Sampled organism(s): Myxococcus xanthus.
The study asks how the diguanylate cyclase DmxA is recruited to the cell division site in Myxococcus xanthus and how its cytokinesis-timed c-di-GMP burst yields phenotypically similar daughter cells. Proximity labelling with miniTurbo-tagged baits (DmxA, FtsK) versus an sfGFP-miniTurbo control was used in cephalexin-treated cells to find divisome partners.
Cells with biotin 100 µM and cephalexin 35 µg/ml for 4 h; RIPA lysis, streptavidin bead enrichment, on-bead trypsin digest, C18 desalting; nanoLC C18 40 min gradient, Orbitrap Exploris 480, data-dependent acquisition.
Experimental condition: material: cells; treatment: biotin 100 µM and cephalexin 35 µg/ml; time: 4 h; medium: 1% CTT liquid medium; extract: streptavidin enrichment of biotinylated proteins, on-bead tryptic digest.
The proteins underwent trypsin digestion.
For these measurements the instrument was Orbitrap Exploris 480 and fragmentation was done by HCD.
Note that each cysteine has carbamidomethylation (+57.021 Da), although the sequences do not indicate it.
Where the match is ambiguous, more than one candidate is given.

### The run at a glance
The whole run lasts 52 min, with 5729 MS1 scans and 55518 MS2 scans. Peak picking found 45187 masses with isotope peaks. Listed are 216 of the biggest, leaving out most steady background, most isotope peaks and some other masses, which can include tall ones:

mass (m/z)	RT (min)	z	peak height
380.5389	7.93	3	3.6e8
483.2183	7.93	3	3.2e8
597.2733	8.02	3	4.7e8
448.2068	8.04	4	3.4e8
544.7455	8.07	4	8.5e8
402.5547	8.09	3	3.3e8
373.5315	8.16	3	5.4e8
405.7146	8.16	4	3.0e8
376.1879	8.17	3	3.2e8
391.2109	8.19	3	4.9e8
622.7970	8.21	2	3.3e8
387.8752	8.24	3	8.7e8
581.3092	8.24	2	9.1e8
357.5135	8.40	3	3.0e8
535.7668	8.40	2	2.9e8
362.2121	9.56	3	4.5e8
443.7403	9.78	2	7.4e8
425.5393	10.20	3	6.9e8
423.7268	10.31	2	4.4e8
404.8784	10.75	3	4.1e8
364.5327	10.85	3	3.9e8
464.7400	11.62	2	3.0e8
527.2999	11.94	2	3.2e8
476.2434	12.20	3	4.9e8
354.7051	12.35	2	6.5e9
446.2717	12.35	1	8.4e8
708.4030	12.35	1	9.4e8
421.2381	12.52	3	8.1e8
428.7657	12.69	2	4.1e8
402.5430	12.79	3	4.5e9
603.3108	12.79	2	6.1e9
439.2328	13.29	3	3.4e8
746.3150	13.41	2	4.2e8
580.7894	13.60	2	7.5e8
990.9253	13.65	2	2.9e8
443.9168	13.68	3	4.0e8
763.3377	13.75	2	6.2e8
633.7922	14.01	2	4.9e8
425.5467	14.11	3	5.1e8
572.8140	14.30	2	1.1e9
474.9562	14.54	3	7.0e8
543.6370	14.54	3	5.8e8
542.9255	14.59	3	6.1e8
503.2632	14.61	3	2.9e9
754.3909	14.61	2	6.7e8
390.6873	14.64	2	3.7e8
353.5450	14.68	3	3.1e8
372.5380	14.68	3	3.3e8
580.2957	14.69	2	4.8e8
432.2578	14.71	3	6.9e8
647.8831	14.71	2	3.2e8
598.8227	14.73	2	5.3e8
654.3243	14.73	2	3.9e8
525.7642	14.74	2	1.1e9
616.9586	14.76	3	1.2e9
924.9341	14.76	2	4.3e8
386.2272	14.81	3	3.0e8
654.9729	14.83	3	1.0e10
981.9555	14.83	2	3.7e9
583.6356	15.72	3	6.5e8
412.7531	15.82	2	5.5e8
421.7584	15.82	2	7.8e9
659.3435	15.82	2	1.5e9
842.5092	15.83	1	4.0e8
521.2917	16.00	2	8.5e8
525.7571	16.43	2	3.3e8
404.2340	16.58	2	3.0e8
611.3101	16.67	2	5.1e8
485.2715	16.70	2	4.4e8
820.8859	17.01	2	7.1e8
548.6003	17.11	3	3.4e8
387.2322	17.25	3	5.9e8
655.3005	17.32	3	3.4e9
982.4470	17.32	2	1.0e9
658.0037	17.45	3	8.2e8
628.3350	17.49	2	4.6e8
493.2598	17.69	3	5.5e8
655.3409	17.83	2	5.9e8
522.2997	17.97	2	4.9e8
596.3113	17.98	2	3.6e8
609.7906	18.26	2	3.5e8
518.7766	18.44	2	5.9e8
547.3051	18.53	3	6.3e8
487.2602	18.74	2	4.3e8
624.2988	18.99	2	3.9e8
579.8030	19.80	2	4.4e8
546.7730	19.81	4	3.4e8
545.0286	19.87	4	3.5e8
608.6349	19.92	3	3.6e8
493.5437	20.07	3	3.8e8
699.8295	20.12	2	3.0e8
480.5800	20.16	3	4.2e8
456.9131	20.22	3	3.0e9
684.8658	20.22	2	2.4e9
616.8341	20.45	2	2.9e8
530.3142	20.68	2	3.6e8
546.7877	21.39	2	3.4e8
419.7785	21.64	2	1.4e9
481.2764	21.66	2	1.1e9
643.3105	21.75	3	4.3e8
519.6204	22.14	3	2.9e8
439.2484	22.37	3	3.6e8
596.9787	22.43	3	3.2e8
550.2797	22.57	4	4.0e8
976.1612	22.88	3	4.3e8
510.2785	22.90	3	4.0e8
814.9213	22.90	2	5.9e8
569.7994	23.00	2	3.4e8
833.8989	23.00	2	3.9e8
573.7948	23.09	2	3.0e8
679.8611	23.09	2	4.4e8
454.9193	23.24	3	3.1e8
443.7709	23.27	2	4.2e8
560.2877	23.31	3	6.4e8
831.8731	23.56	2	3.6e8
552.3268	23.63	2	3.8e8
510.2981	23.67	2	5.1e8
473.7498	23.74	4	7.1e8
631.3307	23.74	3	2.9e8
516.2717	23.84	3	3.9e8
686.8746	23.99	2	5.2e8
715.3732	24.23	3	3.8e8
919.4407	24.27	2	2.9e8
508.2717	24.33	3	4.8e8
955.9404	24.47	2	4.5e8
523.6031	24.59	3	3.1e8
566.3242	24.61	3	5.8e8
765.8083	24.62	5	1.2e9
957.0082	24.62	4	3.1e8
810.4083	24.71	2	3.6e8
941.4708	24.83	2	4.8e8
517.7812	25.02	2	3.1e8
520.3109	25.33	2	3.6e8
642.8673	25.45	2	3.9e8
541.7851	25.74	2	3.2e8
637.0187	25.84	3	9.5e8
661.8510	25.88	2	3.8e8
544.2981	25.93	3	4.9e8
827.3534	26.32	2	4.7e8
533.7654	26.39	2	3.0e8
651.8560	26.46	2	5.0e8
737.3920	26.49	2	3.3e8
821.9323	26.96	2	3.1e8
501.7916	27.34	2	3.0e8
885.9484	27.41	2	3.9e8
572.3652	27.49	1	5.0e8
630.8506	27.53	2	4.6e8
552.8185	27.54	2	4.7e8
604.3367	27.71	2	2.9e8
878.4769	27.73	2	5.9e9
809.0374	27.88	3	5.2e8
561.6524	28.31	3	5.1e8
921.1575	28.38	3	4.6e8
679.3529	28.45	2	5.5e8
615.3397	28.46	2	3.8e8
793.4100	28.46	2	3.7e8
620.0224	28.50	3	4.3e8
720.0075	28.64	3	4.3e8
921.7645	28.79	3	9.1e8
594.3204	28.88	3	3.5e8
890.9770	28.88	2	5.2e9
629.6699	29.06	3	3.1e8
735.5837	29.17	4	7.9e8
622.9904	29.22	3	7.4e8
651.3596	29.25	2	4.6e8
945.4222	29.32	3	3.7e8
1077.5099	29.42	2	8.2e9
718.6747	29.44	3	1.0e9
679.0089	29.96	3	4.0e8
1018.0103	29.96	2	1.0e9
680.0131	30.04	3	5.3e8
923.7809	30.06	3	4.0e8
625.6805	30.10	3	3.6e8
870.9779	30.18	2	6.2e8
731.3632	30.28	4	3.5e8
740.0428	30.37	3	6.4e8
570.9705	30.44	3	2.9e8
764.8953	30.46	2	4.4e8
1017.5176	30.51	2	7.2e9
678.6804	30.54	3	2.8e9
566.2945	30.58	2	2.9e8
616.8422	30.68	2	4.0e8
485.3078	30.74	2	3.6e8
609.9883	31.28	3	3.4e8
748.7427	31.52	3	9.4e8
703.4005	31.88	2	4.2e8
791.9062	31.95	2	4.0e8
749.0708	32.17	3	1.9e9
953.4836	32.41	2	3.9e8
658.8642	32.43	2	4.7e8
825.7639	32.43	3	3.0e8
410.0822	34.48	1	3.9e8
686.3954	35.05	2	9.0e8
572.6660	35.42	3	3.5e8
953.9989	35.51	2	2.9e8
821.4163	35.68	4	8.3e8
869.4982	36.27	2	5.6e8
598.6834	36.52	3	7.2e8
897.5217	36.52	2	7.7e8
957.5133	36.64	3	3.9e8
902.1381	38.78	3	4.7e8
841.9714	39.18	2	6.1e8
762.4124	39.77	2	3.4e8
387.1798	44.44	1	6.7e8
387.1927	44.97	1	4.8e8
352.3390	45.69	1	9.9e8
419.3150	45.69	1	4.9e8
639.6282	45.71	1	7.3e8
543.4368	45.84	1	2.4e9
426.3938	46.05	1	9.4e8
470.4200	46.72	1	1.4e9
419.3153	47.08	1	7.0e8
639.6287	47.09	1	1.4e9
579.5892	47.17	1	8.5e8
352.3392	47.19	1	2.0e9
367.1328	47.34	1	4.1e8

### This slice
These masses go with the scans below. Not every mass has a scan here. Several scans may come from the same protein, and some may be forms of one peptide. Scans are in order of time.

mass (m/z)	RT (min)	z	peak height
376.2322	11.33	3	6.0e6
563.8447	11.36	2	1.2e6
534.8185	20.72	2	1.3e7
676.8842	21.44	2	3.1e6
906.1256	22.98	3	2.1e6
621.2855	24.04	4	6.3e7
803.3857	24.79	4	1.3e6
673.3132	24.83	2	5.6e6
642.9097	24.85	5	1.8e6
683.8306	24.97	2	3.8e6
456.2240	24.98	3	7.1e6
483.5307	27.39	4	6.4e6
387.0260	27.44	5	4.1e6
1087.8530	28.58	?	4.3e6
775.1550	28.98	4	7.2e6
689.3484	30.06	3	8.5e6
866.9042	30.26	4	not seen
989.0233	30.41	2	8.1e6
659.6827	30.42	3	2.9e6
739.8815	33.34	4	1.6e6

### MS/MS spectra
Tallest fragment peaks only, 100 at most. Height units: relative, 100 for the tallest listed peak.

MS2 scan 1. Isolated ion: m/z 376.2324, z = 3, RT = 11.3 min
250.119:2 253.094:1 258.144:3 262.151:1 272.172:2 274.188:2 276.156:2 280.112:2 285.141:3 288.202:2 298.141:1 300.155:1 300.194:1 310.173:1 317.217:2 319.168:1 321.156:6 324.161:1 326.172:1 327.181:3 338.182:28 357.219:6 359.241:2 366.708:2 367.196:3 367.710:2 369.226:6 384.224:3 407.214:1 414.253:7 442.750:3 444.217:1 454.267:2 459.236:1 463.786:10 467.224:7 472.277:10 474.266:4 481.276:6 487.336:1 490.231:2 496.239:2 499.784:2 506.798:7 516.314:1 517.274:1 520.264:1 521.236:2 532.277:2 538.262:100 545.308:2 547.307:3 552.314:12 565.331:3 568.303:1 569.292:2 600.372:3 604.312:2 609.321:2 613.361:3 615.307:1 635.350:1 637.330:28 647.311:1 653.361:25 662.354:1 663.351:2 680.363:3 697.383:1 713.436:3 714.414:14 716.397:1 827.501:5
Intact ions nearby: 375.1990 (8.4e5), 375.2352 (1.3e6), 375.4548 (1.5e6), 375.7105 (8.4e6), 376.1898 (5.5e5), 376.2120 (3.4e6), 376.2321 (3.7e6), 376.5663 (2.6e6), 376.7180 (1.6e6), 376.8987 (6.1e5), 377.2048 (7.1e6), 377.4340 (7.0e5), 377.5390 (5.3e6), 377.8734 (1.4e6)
Best match: TVVLNKPVEK
Match probability: 0.99
Close rivals: nothing close
Protein: Glycine--tRNA ligase alpha subunit (glyQ, A0AAE6KSF3)
Explained peaks:
* 258.144 = y2-H2O
* 276.156 = y2
* 300.194 = b3
* 414.253 = y7++
* 454.267 = y4-H2O
* 463.786 = y8++
* 472.277 = y4
* 600.372 = y5
* 697.383 = y6-NH3
* 714.414 = y6
* 827.501 = y7

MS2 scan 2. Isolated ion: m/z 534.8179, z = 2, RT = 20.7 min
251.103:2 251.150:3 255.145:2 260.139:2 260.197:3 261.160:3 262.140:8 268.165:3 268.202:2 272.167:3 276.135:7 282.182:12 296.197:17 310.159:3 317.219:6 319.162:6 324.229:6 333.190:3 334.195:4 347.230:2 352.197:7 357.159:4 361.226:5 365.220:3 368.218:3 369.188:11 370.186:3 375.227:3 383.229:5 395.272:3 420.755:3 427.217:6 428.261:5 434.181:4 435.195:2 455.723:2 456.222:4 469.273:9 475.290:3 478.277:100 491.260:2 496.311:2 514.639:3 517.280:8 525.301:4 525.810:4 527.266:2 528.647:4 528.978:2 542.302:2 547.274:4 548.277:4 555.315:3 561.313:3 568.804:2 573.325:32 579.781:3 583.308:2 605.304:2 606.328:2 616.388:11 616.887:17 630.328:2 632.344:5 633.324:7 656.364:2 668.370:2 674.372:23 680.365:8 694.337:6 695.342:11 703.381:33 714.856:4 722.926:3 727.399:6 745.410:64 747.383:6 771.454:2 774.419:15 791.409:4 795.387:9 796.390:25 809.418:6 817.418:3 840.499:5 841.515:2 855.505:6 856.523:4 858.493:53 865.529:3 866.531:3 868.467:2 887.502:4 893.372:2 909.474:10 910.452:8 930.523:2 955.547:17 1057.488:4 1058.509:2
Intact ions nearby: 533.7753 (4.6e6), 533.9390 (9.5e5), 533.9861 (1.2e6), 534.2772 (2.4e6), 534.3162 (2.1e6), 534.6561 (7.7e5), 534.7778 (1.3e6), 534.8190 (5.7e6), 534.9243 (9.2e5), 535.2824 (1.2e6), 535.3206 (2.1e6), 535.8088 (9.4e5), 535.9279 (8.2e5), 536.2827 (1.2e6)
Best match: LPLATPTLDK
Match probability: 0.99
Close rivals: nothing close
Protein: prolyl oligopeptidase (MXAN_3129, Q1D7P1)
Explained peaks:
* 262.140 = y2
* 282.182 = int. PLA
* 324.229 = b3
* 375.227 = y3
* 383.229 = int. PLAT
* 427.217 = int. PTLD
* 469.273 = y9-H2O++
* 478.277 = y9++
* 496.311 = b5
* 525.810 = precursor-H2O++
* 555.315 = y5-H2O
* 573.325 = y5
* 656.364 = y6-H2O
* 674.372 = y6
* 727.399 = y7-H2O
* 745.410 = y7
* 858.493 = y8
* 955.547 = y9
Probably mixed in: SAITFIDGDK, 2+, precursor 533.77. Ions: y3 319.162, y5 547.274, y6 694.337, y7 795.387

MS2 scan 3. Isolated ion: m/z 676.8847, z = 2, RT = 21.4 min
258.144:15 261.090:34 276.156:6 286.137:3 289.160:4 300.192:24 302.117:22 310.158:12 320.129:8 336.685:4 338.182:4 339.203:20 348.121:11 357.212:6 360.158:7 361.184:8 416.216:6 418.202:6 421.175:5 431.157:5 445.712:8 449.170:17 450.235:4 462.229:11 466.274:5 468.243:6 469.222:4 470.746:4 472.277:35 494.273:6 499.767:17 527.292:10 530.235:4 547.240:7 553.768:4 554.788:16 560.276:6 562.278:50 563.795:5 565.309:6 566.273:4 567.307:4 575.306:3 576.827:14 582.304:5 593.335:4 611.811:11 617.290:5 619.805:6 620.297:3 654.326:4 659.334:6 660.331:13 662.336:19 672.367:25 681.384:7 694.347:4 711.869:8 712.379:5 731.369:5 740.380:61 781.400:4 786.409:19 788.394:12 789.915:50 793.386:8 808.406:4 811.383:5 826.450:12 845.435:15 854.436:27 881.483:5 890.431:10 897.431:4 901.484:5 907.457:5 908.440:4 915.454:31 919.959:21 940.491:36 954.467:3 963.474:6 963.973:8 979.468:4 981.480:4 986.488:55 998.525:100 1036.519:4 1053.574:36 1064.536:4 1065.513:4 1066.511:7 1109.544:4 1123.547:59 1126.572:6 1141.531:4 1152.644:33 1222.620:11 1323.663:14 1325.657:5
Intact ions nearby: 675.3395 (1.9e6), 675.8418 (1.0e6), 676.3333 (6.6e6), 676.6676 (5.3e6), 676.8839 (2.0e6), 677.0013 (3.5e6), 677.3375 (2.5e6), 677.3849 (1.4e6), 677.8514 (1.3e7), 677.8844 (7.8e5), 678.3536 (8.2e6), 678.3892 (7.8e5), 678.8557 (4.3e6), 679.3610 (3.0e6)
Relative to scan 1, the neutral mass is about 226.08 Da heavier. The peaks in common include that scan's b3, y2 and y4. Shifted by that mass, divided by the ion's charge: scan 1's y5 to 826.450, y6 to 940.491, y7 to 1053.574, y7++ to 527.292, y8++ to 576.827.
Best match: TVVLNK[+226.0776]PVEK
Match probability: 0.90
Close rivals: nothing close
Protein: Glycine--tRNA ligase alpha subunit (glyQ, A0AAE6KSF3)
Explained peaks:
* 258.144 = y2-H2O
* 276.156 = y2
* 300.192 = b3
* 357.212 = y3-H2O
* 470.746 = y6++
* 472.277 = y4
* 527.292 = y7++
* 576.827 = y8++
* 826.450 = y5
* 881.483 = b6
* 940.491 = y6
* 1053.574 = y7
* 1152.644 = y8

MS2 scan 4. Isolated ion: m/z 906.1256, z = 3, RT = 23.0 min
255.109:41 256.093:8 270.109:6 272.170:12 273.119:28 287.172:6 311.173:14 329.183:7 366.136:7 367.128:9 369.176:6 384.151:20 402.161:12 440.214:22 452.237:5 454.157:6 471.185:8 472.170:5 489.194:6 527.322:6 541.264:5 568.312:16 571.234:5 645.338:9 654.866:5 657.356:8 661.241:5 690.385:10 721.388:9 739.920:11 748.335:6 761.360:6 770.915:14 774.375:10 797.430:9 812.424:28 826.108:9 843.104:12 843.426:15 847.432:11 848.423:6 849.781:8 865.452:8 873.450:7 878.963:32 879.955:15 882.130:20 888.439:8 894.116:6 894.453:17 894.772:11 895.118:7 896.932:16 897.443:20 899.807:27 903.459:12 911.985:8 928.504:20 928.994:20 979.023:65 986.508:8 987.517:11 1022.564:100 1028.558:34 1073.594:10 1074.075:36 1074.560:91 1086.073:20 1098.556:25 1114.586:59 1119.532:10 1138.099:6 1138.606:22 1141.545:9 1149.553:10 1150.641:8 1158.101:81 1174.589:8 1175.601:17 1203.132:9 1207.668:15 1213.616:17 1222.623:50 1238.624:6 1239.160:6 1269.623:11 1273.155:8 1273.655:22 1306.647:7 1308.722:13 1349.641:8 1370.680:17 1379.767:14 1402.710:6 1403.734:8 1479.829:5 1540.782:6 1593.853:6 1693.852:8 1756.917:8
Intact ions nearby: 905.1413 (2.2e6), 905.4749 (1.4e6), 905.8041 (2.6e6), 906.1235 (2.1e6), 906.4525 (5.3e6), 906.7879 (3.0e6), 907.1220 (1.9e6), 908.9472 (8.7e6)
Best match: NGTESGDVTVYDVATGKPLPNETVPR
Match probability: 0.90
Close rivals: nothing close
Protein: prolyl oligopeptidase (MXAN_3129, Q1D7P1)
Explained peaks:
* 255.109 = b3-H2O
* 256.093 = b3-NH3
* 272.170 = y2
* 273.119 = b3
* 287.172 = int. TGK
* 384.151 = b4-H2O
* 402.161 = b4
* 471.185 = b5-H2O
* 472.170 = b5-NH3
* 489.194 = b5
* 541.264 = int. PNETV
* 654.866 = y12++
* 661.241 = b7
* 690.385 = y13++
* 739.920 = y14++
* 797.430 = y15++
* 812.424 = y7
* 878.963 = y16++
* 928.504 = y17++
* 979.023 = y18++
* 1022.564 = y9
* 1028.558 = y19++
* 1086.073 = y20++
* 1114.586 = y21++
* 1150.641 = y10
* 1158.101 = y22++
* 1207.668 = y11
* 1213.616 = y23-H2O++
* 1222.623 = y23++
* 1273.155 = y24++
* 1273.655 = y24++ iso1
* 1308.722 = y12
* 1379.767 = y13
* 1593.853 = y15
* 1756.917 = y16
Probably mixed in: TAVGITGNPGAVEPEPFR, 2+, precursor 906.47. Ions: b4 329.183, y5 645.338, y6 774.375, y7 873.450, y10 1098.556, y12 1269.623, y15 1540.782

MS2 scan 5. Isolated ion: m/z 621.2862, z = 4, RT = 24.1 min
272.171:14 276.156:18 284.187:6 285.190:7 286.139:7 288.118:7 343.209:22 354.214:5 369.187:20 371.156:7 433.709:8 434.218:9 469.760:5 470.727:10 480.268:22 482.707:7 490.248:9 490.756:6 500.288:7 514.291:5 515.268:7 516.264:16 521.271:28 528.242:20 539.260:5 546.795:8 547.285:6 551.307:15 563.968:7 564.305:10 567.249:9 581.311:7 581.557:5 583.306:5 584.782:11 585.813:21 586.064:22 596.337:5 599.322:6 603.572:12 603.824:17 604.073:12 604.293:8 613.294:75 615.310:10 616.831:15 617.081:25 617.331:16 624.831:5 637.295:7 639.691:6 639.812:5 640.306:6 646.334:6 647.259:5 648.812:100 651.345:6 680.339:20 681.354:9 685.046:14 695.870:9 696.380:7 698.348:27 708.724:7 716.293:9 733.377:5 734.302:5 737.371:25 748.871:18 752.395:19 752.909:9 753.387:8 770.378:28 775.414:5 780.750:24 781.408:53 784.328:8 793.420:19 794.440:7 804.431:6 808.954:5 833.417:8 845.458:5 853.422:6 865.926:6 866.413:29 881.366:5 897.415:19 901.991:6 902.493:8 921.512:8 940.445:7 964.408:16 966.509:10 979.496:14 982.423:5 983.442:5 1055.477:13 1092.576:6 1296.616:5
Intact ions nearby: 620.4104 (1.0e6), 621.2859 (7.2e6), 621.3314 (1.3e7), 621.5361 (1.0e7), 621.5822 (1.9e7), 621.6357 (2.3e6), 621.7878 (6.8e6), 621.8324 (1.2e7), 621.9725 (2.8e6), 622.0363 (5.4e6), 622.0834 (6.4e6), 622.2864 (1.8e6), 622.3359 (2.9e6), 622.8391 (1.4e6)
Best match: not identified
Seems to contain ions of: AASEAHLLKPGTDVLLEGEAHAPR, 4+, precursor 621.33. Ions: y2 272.171, y3 343.209, y4 480.268, y5 551.307, b6 567.249, b7 680.339, y7 737.371, b8 793.420, y8 866.413, b9 921.512, y9 979.496, y10 1092.576

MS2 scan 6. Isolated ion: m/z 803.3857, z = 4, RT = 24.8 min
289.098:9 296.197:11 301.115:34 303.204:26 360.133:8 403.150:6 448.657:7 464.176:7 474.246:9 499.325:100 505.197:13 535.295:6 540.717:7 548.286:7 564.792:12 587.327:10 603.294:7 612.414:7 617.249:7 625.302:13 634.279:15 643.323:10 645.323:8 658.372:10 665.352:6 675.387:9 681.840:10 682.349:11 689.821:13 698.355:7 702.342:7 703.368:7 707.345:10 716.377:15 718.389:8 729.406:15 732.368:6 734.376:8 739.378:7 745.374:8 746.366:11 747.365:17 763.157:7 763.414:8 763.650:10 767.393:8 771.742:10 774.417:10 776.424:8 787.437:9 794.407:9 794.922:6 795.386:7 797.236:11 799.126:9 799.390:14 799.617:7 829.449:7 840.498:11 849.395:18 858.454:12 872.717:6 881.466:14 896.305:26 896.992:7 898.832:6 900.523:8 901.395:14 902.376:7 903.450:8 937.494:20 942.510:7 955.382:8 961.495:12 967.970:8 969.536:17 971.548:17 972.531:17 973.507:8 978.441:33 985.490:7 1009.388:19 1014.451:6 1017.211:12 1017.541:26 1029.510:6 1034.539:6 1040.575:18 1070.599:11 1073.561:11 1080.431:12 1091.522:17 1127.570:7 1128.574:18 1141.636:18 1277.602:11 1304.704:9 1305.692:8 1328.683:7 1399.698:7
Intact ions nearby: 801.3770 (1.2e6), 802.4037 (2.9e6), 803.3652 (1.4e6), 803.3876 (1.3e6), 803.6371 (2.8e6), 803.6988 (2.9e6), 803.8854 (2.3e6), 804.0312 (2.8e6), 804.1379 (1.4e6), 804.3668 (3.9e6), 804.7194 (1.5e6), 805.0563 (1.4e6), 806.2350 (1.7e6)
Best match: KETVDTYHGTAVKDPYQWLEDSSDAQVK
Match probability: 0.90
Close rivals: nothing close
Protein: prolyl oligopeptidase (MXAN_3129, Q1D7P1)
Explained peaks:
* 645.323 = b17+++
* 707.345 = b18+++
* 734.376 = y7
* 746.366 = y20+++
* 799.126 = precursor-NH3++++
* 849.395 = y8
* 903.450 = b16++
* 978.441 = y9
* 1014.451 = b9-NH3
* 1091.522 = y10
* 1277.602 = y11
Probably mixed in: CTGCSACVIACQAENNIPVVGK, 3+, precursor 803.36. Ions: y3 303.204, y5 499.325, y6 612.414, b7 797.236, y8 840.498, b8 896.305, y9 969.536, b9 1009.388, y10 1040.575, b10 1080.431, y13 1399.698

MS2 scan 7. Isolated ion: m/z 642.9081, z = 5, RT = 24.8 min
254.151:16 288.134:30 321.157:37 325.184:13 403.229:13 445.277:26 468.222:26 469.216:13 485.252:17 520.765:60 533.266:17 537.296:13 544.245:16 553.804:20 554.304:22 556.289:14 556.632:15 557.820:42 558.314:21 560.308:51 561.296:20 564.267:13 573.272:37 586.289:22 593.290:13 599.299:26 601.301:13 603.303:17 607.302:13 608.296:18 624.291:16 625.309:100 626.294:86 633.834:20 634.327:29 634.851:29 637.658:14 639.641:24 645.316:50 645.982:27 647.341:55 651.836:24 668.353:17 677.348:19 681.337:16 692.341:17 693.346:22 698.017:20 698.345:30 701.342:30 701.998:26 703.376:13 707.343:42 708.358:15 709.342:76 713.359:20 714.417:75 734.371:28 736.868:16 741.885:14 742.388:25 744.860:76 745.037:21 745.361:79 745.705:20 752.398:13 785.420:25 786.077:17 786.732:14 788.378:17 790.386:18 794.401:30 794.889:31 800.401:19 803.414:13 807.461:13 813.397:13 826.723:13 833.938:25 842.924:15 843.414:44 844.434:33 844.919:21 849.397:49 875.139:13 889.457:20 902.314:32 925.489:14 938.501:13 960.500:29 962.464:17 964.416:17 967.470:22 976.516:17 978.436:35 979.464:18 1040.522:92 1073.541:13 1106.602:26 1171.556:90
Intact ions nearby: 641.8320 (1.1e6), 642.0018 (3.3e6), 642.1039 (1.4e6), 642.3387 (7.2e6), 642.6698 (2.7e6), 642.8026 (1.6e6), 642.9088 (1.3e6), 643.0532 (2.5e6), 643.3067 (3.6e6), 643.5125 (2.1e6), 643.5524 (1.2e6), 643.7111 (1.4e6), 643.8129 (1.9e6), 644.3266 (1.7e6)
Same neutral mass as scan 6, at another charge and at about the same time. Shared peaks include that scan's b17+++, b18+++, y7, y8 and y9.
Best match: KETVDTYHGTAVKDPYQWLEDSSDAQVK
Match probability: 0.90
Close rivals: nothing close
Protein: prolyl oligopeptidase (MXAN_3129, Q1D7P1)
Explained peaks:
* 445.277 = y4
* 560.308 = y5
* 645.316 = b17+++
* 647.341 = y6
* 707.343 = b18+++
* 734.371 = y7
* 745.037 = b19+++
* 813.397 = b15-NH3++
* 849.397 = y8
* 967.470 = b17++
* 978.436 = y9

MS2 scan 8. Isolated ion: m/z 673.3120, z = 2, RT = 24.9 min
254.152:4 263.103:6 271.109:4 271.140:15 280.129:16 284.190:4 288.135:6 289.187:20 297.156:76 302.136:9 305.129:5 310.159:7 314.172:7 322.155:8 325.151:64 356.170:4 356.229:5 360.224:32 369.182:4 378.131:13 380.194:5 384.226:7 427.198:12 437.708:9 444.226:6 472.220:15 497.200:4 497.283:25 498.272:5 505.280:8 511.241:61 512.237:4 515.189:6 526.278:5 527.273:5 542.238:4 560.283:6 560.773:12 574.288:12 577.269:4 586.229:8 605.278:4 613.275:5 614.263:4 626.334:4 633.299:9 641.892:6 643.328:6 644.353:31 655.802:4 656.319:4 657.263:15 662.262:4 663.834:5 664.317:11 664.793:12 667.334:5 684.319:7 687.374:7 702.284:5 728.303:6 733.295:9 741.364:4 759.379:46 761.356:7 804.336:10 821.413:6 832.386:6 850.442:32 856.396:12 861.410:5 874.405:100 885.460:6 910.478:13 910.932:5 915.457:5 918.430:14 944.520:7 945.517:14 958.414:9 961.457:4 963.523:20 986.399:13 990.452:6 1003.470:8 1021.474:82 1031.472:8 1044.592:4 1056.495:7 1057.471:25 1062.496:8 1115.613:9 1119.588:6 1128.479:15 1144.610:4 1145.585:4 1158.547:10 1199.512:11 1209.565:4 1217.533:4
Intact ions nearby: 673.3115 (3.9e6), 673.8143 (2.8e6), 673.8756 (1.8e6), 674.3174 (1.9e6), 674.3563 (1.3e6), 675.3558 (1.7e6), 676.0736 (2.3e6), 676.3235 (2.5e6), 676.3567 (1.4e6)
Best match: [-17.0265]-QNVFDDFHAAAK
Match probability: 0.99
Close rivals: nothing close
Protein: prolyl oligopeptidase (MXAN_3129, Q1D7P1)
Explained peaks:
* 263.103 = int. FD
* 289.187 = y3
* 297.156 = a3
* 325.151 = b3
* 356.170 = int. FHA
* 360.224 = y4
* 378.131 = int. FDD
* 380.194 = y7++
* 437.708 = y8++
* 444.226 = a4
* 472.220 = b4
* 497.283 = y5
* 511.241 = y9++
* 515.189 = int. DDFH
* 560.773 = y10++
* 644.353 = y6
* 664.793 = precursor-NH3++
* 741.364 = y7-H2O
* 759.379 = y7
* 856.396 = y8-H2O
* 874.405 = y8
* 986.399 = b8
* 1003.470 = y9-H2O
* 1021.474 = y9
* 1128.479 = b10
* 1199.512 = b11
Probably mixed in: GVNIIYLPNSTR, 2+, precursor 673.87. Ions: b3 271.140, b4 384.226, y6 687.374, y7 850.442, y8 963.523

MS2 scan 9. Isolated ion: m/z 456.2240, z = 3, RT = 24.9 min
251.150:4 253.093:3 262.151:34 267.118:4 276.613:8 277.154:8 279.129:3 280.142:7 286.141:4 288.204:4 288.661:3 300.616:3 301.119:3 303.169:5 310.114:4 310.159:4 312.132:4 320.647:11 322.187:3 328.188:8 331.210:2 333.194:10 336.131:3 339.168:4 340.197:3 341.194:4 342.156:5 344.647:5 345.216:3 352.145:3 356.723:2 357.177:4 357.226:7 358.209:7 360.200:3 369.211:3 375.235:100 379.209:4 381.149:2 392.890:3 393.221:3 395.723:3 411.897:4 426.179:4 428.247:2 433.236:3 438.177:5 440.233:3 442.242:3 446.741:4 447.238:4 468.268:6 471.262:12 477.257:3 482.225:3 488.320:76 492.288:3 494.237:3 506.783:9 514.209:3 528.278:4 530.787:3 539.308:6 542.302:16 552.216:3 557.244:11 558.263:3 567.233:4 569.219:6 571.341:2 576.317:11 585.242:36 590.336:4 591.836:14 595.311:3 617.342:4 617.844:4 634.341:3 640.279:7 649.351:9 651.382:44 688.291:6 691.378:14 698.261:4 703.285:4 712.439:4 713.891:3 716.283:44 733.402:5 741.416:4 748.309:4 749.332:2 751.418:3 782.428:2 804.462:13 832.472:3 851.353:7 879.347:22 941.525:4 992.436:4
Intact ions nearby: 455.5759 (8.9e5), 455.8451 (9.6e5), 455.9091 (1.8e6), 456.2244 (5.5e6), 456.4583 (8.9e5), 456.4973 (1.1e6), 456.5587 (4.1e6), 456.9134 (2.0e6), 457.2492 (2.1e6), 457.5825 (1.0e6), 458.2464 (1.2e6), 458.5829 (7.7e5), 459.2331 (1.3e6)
Best match: FGHDGAMYLLSR
Match probability: 0.99
Close rivals: nothing close
Protein: prolyl oligopeptidase (MXAN_3129, Q1D7P1)
Explained peaks:
* 253.093 = int. HD
* 262.151 = y2
* 277.154 = int. YL
* 310.114 = int. GHD
* 342.156 = b3
* 357.226 = y3-H2O
* 358.209 = y3-NH3
* 375.235 = y3
* 446.741 = y8-H2O++
* 488.320 = y4
* 514.209 = b5
* 557.244 = a6
* 567.233 = b6-H2O
* 585.242 = b6
* 651.382 = y5
* 688.291 = a7
* 716.283 = b7
* 782.428 = y6
* 851.353 = a8
* 879.347 = b8
* 992.436 = b9
Probably mixed in: ADVAAHITGTVWK, 3+, precursor 456.91. Ions: b3 286.141, y2 333.194, b4 357.177, y6 691.378, y7 804.462, y8 941.525

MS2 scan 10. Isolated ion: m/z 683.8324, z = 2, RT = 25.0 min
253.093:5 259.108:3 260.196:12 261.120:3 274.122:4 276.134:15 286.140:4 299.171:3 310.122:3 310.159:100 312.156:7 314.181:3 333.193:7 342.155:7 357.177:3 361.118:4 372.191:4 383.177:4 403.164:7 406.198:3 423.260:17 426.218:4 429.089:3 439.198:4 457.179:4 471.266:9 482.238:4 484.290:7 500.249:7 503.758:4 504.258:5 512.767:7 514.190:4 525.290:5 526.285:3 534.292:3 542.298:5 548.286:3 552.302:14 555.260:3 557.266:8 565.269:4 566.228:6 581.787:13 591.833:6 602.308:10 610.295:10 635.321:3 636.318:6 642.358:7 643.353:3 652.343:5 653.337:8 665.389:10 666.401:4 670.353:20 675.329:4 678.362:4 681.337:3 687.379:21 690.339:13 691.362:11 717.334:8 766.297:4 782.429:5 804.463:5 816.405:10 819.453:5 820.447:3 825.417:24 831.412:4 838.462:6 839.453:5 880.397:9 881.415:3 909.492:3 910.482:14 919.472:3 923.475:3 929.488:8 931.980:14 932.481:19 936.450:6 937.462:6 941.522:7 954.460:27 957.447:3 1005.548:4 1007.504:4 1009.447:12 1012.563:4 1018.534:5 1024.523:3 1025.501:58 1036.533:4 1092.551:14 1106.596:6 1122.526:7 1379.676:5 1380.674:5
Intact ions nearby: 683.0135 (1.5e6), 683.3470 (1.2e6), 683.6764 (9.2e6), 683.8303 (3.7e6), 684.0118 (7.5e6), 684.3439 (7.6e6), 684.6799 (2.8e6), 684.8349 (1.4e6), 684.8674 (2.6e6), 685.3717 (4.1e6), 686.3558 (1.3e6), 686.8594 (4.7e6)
Best match: FGHDGAMYLLSR
Match probability: 0.90
Close rivals: nothing close
Protein: prolyl oligopeptidase (MXAN_3129, Q1D7P1)
Explained peaks:
* 342.155 = b3
* 457.179 = b4
* 504.258 = y9-H2O++
* 581.787 = y10++
* 610.295 = y11++
* 675.329 = precursor-NH3++
* 782.429 = y6
* 910.482 = y8
* 1007.504 = y9-H2O
* 1025.501 = y9

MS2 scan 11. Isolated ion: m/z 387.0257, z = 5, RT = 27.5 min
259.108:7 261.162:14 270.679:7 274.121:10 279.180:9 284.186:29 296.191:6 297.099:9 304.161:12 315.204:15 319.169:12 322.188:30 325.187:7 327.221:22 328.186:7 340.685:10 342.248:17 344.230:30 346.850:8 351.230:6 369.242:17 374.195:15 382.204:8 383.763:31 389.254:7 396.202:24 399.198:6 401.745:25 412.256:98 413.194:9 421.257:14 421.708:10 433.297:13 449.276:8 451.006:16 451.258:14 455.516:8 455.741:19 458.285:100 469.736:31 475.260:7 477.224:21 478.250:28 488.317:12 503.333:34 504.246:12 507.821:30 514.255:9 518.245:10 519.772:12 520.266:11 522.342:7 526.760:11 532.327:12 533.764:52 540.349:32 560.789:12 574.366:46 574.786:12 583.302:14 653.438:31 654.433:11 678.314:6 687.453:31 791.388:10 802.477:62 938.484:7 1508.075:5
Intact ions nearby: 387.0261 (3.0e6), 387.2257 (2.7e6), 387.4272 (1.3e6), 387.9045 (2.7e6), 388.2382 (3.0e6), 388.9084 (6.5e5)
Best match: LFQHHQFQVILKPAPK
Match probability: 0.99
Close rivals: nothing close
Protein: Glycine--tRNA ligase alpha subunit (glyQ, A0AAE6KSF3)
Explained peaks:
* 261.162 = b2
* 270.679 = y5++
* 315.204 = y3
* 327.221 = y6++
* 383.763 = y7++
* 396.202 = b6++
* 412.256 = y4
* 413.194 = int. FQH
* 433.297 = y8++
* 469.736 = b7++
* 533.764 = b8++
* 540.349 = y5
* 574.786 = b9-NH3++
* 583.302 = b9++
* 653.438 = y6
* 791.388 = b6

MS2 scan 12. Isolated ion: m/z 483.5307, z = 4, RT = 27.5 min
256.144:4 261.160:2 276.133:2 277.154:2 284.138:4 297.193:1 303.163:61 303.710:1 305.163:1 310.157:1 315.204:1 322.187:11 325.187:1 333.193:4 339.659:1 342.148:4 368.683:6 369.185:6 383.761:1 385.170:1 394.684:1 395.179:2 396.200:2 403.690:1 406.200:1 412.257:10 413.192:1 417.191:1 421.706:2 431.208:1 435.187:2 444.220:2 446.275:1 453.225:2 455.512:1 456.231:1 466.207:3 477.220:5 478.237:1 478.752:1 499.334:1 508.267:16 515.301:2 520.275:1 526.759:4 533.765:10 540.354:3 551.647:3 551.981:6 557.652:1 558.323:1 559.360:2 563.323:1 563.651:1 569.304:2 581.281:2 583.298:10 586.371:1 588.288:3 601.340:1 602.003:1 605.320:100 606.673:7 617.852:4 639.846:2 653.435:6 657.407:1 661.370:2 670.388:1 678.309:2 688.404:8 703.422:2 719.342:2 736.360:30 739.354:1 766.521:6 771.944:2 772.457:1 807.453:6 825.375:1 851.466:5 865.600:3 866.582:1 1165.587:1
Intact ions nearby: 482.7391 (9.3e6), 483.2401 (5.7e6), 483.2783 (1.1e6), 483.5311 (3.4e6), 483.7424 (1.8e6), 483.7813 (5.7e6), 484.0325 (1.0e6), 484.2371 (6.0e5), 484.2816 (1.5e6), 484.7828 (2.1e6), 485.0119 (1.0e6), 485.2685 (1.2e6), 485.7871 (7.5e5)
The same neutral mass as scan 11, at another charge and at about the same time. Recurring here: scan 11's b6++, b8++, b9++, y3, y4, y5, y6 and y7++.
Best match: LFQHHQFQVILKPAPK
Match probability: 0.99
Close rivals: nothing close
Protein: Glycine--tRNA ligase alpha subunit (glyQ, A0AAE6KSF3)
Explained peaks:
* 261.160 = b2
* 297.193 = y3-H2O
* 315.204 = y3
* 383.761 = y7++
* 396.200 = b6++
* 412.257 = y4
* 413.192 = int. FQH
* 508.267 = b4-H2O
* 533.765 = b8++
* 540.354 = y5
* 557.652 = y14+++
* 563.323 = b14+++
* 583.298 = b9++
* 606.673 = y15+++
* 639.846 = b10++
* 653.435 = y6
* 703.422 = y12++
* 766.521 = y7
* 771.944 = y13++
* 865.600 = y8
* 1165.587 = b9

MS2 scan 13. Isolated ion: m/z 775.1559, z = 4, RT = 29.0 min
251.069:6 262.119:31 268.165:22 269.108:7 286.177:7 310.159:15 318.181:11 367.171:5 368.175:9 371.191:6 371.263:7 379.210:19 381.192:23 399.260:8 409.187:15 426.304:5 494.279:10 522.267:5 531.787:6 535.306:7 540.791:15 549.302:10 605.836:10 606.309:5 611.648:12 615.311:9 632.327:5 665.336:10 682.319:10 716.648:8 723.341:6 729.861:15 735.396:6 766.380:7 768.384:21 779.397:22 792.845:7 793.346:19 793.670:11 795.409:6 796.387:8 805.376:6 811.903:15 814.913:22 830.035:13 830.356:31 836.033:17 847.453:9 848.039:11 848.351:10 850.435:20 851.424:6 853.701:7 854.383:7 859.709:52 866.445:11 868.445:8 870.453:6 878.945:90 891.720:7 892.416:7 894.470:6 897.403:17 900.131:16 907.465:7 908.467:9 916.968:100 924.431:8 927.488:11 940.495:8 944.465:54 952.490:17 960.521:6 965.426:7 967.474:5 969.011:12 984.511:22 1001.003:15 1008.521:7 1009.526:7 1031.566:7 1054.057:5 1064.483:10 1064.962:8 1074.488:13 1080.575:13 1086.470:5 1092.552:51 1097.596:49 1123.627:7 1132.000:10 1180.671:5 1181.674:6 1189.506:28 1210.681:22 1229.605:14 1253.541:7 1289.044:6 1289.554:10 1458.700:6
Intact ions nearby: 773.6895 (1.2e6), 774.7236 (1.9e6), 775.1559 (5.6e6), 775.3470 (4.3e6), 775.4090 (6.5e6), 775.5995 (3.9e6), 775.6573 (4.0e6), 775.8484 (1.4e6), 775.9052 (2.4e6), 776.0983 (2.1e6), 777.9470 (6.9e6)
Best match: KLAIQGGSN[+0.9840]GGLLMGAAVTQHPEMYGAVVAR
Match probability: 0.90
Close rivals: nothing close
Protein: prolyl oligopeptidase (MXAN_3129, Q1D7P1)
Explained peaks:
* 367.171 = int. TQH
* 426.304 = b4
* 540.791 = b12-NH3++
* 549.302 = b12++
* 605.836 = b13++
* 606.309 = y11-H2O++
* 615.311 = y11++
* 729.861 = y13++
* 735.396 = b16++
* 779.397 = y14++
* 814.913 = y15++
* 850.435 = y16++
* 866.445 = y8
* 878.945 = y17++
* 927.488 = b10
* 944.465 = y18++
* 967.474 = b11-NH3
* 984.511 = b11
* 1001.003 = y19++
* 1080.575 = b12-NH3
* 1092.552 = y10
* 1097.596 = b12
* 1210.681 = b13
* 1229.605 = y11
* 1458.700 = y13

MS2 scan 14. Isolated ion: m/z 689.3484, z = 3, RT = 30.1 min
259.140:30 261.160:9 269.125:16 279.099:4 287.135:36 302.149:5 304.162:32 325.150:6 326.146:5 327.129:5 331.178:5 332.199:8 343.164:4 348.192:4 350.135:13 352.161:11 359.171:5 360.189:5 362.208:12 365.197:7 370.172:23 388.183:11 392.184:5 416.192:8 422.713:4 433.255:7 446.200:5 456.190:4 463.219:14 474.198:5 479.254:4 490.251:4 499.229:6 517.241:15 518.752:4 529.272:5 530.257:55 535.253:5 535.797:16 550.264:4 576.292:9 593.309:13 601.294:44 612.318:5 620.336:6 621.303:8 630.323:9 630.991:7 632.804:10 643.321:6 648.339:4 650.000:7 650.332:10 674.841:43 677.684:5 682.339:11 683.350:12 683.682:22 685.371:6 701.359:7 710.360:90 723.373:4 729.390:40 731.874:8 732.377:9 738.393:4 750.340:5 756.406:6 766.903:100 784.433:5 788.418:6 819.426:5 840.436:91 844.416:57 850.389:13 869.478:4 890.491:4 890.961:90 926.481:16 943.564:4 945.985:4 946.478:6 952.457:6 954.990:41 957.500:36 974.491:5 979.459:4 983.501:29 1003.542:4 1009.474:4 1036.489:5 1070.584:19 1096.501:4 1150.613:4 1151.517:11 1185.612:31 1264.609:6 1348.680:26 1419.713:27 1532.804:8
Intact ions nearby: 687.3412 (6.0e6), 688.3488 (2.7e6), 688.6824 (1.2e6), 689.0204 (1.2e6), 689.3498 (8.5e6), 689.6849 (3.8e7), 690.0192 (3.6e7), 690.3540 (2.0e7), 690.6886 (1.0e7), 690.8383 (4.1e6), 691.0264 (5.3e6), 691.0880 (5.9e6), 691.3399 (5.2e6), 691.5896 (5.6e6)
Best match: QQSFLVVLDSVDDTSKER
Match probability: 0.90
Close rivals: nothing close
Protein: prolyl oligopeptidase (MXAN_3129, Q1D7P1)
Explained peaks:
* 287.135 = y2-NH3
* 304.162 = y2
* 326.146 = b3-H2O
* 327.129 = b3-NH3
* 474.198 = b4-NH3
* 518.752 = y9++
* 620.336 = y5
* 632.804 = y11++
* 682.339 = y12++
* 683.350 = precursor-H2O+++
* 683.682 = precursor-NH3+++
* 685.371 = b6-H2O
* 731.874 = y13++
* 732.377 = y13++ iso1
* 784.433 = b7-H2O
* 788.418 = y14++
* 850.389 = y7
* 946.478 = b17++
* 1036.489 = y9
* 1151.517 = y10
* 1264.609 = y11
Probably mixed in: TGGATFLAYDLIDKAPEER, 3+, precursor 689.68. Ions: b5 388.183, y4 530.257, b6 535.253, y5 601.294, b7 648.339, y6 729.390, y7 844.416, y8 957.500, y9 1070.584, y10 1185.612, y11 1348.680, y12 1419.713, y13 1532.804

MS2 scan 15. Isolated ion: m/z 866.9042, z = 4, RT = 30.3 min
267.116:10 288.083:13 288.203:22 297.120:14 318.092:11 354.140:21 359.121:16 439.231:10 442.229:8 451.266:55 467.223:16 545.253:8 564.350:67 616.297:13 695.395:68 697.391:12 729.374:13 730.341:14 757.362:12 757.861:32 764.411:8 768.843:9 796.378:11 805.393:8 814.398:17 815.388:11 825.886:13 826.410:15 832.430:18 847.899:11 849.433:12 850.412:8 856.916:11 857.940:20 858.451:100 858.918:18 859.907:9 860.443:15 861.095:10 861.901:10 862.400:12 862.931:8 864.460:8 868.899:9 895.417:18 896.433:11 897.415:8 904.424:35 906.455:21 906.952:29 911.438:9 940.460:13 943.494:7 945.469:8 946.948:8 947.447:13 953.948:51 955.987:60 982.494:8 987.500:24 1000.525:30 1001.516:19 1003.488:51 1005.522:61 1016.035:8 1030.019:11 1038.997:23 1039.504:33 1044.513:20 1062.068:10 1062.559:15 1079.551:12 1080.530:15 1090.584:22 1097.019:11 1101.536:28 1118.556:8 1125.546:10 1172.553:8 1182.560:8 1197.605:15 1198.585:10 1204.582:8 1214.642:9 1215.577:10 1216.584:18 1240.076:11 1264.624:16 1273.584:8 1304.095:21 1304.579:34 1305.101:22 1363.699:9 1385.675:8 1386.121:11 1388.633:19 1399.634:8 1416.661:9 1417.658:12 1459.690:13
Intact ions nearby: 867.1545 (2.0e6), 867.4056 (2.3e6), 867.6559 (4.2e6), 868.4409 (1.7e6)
Best match: IAMTELDTSHDGQHISAVVAN[+0.9840]GDGGEYMLYLR
Match probability: 0.95
Close rivals: nothing close
Protein: prolyl oligopeptidase (MXAN_3129, Q1D7P1)
Explained peaks:
* 288.083 = int. N[+0.9840]GD
* 288.203 = y2
* 359.121 = int. AN[+0.9840]GD
* 451.266 = y3
* 564.350 = y4
* 695.395 = y5
* 730.341 = y13++
* 768.843 = b14++
* 858.451 = y6
* 859.907 = b16-H2O++
* 862.400 = precursor-H2O++++
* 868.899 = b16++
* 895.417 = b17-H2O++
* 904.424 = b17++
* 953.948 = b18++
* 955.987 = y18-H2O++
* 987.500 = y7
* 1003.488 = b19++
* 1030.019 = b20-H2O++
* 1038.997 = b20++
* 1039.504 = b20++ iso1
* 1044.513 = y8
* 1101.536 = y9
* 1182.560 = b23++
* 1216.584 = y10
* 1273.584 = y11
* 1304.095 = b26++
* 1388.633 = y12
* 1399.634 = b13

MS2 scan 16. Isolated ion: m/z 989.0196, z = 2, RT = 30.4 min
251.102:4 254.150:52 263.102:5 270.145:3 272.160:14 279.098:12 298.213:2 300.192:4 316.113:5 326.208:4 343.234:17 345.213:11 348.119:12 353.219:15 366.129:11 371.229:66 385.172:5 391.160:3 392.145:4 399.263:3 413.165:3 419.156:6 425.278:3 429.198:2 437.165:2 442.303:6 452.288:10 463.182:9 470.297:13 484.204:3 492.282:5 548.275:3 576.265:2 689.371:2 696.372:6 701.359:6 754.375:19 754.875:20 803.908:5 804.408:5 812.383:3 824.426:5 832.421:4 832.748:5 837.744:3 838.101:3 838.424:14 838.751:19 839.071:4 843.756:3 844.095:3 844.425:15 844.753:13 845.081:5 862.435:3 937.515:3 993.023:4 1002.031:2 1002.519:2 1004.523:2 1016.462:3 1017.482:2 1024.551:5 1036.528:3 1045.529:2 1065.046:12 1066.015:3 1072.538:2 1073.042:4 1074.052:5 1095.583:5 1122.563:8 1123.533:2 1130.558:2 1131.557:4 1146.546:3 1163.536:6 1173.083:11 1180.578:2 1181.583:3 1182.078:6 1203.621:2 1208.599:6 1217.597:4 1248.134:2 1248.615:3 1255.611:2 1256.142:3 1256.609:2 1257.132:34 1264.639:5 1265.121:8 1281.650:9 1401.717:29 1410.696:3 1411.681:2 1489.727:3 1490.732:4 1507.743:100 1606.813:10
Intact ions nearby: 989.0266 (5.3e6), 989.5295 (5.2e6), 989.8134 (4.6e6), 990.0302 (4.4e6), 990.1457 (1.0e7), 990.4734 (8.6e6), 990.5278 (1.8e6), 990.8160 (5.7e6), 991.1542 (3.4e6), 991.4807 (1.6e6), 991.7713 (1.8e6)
Best match: ATVVVPEGEASIQGFFPTK
Match probability: 0.99
Close rivals: nothing close
Protein: prolyl oligopeptidase (MXAN_3129, Q1D7P1)
Explained peaks:
* 254.150 = b3-H2O
* 272.160 = b3
* 298.213 = int. VVV
* 300.192 = int. TVV
* 316.113 = int. EGE
* 343.234 = a4
* 345.213 = y3
* 353.219 = b4-H2O
* 371.229 = b4
* 399.263 = int. TVVV
* 413.165 = int. PEGE
* 442.303 = a5
* 452.288 = b5-H2O
* 470.297 = b5
* 484.204 = int. PEGEA
* 492.282 = y4
* 696.372 = y6
* 754.375 = y14++
* 754.875 = y14++ iso1
* 803.908 = y15++
* 804.408 = y15++ iso1
* 824.426 = y7
* 937.515 = y8
* 1024.551 = y9
* 1095.583 = y10
* 1264.639 = b13-NH3
* 1410.696 = y13
* 1489.727 = y14-H2O
* 1490.732 = y14-H2O iso1
* 1507.743 = y14
* 1606.813 = y15

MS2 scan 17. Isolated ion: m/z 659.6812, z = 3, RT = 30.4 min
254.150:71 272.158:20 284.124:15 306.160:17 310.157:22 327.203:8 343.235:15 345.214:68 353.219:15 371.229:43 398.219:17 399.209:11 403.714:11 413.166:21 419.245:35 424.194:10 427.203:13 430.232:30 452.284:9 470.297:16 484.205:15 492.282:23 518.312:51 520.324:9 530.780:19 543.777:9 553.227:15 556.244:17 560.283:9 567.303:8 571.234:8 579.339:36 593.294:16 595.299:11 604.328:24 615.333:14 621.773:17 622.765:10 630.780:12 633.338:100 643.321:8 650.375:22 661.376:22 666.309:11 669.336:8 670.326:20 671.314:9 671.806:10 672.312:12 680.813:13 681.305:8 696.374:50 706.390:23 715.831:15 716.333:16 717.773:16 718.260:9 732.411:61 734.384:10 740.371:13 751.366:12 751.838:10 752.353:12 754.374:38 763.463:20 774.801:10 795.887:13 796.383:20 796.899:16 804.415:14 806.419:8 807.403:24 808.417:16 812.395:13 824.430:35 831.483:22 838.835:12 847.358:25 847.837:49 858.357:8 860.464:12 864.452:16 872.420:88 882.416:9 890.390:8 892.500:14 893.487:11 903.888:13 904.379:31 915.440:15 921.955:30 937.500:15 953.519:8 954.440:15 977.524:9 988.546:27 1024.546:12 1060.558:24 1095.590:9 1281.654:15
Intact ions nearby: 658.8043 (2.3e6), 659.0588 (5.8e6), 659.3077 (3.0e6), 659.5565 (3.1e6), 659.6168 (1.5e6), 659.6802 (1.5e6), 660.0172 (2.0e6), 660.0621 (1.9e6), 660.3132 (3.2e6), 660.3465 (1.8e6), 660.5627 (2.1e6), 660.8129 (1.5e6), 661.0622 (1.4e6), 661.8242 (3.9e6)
The same neutral mass as scan 16, in a different charge state and at about the same time. The peaks in common include scan 16's b5, y3, y4, y6, y7, y9, y10 and y14++.
Best match: ATVVVPEGEASIQGFFPTK
Match probability: 0.99
Close rivals: nothing close
Protein: prolyl oligopeptidase (MXAN_3129, Q1D7P1)
Explained peaks:
* 254.150 = b3-H2O
* 272.158 = b3
* 284.124 = int. PEG
* 327.203 = y3-H2O
* 343.235 = a4
* 345.214 = y3
* 353.219 = b4-H2O
* 371.229 = b4
* 403.714 = y7-H2O++
* 413.166 = int. PEGE
* 452.284 = b5-H2O
* 470.297 = b5
* 484.205 = int. PEGEA
* 492.282 = y4
* 571.234 = int. PEGEAS
* 696.374 = y6
* 754.374 = y14++
* 806.419 = y7-H2O
* 807.403 = y7-NH3
* 824.430 = y7
* 864.452 = b9-H2O
* 1024.546 = y9
* 1095.590 = y10

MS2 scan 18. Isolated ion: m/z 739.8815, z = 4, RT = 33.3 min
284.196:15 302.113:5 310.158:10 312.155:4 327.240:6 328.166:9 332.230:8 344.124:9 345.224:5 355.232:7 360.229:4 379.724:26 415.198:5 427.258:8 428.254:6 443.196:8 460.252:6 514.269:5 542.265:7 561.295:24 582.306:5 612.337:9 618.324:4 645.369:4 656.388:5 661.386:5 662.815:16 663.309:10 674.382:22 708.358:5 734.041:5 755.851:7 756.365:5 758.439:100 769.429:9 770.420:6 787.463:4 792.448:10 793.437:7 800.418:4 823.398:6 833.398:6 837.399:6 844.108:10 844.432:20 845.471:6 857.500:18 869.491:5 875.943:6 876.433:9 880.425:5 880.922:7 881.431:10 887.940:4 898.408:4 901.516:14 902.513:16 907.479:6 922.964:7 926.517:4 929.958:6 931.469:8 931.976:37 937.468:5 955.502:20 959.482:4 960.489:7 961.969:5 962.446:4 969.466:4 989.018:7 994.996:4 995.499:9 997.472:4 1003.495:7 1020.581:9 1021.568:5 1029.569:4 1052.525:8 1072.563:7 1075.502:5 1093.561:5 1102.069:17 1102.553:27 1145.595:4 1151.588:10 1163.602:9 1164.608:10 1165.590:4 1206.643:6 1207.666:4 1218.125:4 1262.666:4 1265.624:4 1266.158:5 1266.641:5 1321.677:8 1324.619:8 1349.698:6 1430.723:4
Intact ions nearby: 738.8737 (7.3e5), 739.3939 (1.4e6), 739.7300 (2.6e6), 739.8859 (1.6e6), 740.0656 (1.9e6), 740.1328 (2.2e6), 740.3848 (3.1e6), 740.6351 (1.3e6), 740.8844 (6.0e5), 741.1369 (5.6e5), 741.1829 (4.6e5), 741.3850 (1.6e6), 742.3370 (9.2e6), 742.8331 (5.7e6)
Best match: VLVDPMVVDASGHTTIDWYVPTLDGKK
Match probability: 0.99
Close rivals: nothing close
Protein: prolyl oligopeptidase (MXAN_3129, Q1D7P1)
Explained peaks:
* 312.155 = int. VDP
* 328.166 = int. PMV
* 332.230 = y3
* 379.724 = y7++
* 415.198 = int. IDW
* 427.258 = b4
* 443.196 = int. VDPM
* 542.265 = int. PMVVD
* 612.337 = int. PTLDGK
* 661.386 = y6
* 758.439 = y7
* 844.108 = y23+++
* 857.500 = y8
* 875.943 = b17++
* 937.468 = b26+++
* 959.482 = y17++
* 994.996 = y18++
* 995.499 = y18++ iso1
* 1020.581 = y9
* 1052.525 = y19++
* 1093.561 = y20-NH3++
* 1102.069 = y20++
* 1151.588 = y21++
* 1165.590 = b12-H2O
* 1206.643 = y10
* 1265.624 = y23++
* 1321.677 = y11
Probably mixed in: LIGAPPGYVGFDQGGLLTDAVR, 3+, precursor 739.39. Ions: b3 284.196, y3 345.224, b4 355.232, y4 460.252, y5 561.295, y6 674.382, b8 769.429, y7 787.463, y10 1029.569

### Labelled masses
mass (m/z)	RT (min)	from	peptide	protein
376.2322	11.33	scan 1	TVVLNKPVEK	glyQ
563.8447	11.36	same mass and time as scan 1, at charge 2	TVVLNKPVEK	glyQ
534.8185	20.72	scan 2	LPLATPTLDK	prolyl oligopeptidase (Q1D7P1)
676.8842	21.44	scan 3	TVVLNK[+226.0776]PVEK	glyQ
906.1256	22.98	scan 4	NGTESGDVTVYDVATGKPLPNETVPR	prolyl oligopeptidase (Q1D7P1)
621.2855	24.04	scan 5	not assigned	-
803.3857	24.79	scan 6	KETVDTYHGTAVKDPYQWLEDSSDAQVK	prolyl oligopeptidase (Q1D7P1)
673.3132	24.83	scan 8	[-17.0265]-QNVFDDFHAAAK	prolyl oligopeptidase (Q1D7P1)
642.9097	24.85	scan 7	KETVDTYHGTAVKDPYQWLEDSSDAQVK	prolyl oligopeptidase (Q1D7P1)
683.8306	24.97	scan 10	FGHDGAMYLLSR	prolyl oligopeptidase (Q1D7P1)
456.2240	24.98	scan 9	FGHDGAMYLLSR	prolyl oligopeptidase (Q1D7P1)
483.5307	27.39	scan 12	LFQHHQFQVILKPAPK	glyQ
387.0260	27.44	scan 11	LFQHHQFQVILKPAPK	glyQ
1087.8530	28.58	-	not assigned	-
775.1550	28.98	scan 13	KLAIQGGSN[+0.9840]GGLLMGAAVTQHPEMYGAVVAR	prolyl oligopeptidase (Q1D7P1)
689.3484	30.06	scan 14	QQSFLVVLDSVDDTSKER	prolyl oligopeptidase (Q1D7P1)
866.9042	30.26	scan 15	IAMTELDTSHDGQHISAVVAN[+0.9840]GDGGEYMLYLR	prolyl oligopeptidase (Q1D7P1)
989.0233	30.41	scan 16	ATVVVPEGEASIQGFFPTK	prolyl oligopeptidase (Q1D7P1)
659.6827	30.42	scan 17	ATVVVPEGEASIQGFFPTK	prolyl oligopeptidase (Q1D7P1)
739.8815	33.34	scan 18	VLVDPMVVDASGHTTIDWYVPTLDGKK	prolyl oligopeptidase (Q1D7P1)

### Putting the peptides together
- Scans 1, 3, 11 and 12: 2 peptides of Glycine--tRNA ligase alpha subunit (glyQ, A0AAE6KSF3). These scans cover residues 71-86 and 311-320 of its 330 residues.
- Scans 2, 4, 6, 7, 8, 9, 10, 13, 14, 15, 16, 17 and 18: 10 peptides of prolyl oligopeptidase (MXAN_3129, Q1D7P1). These scans cover residues 44-71, 129-173, 181-206, 270-301, 322-333, 344-372, 546-557 and 569-599 of its 735 residues.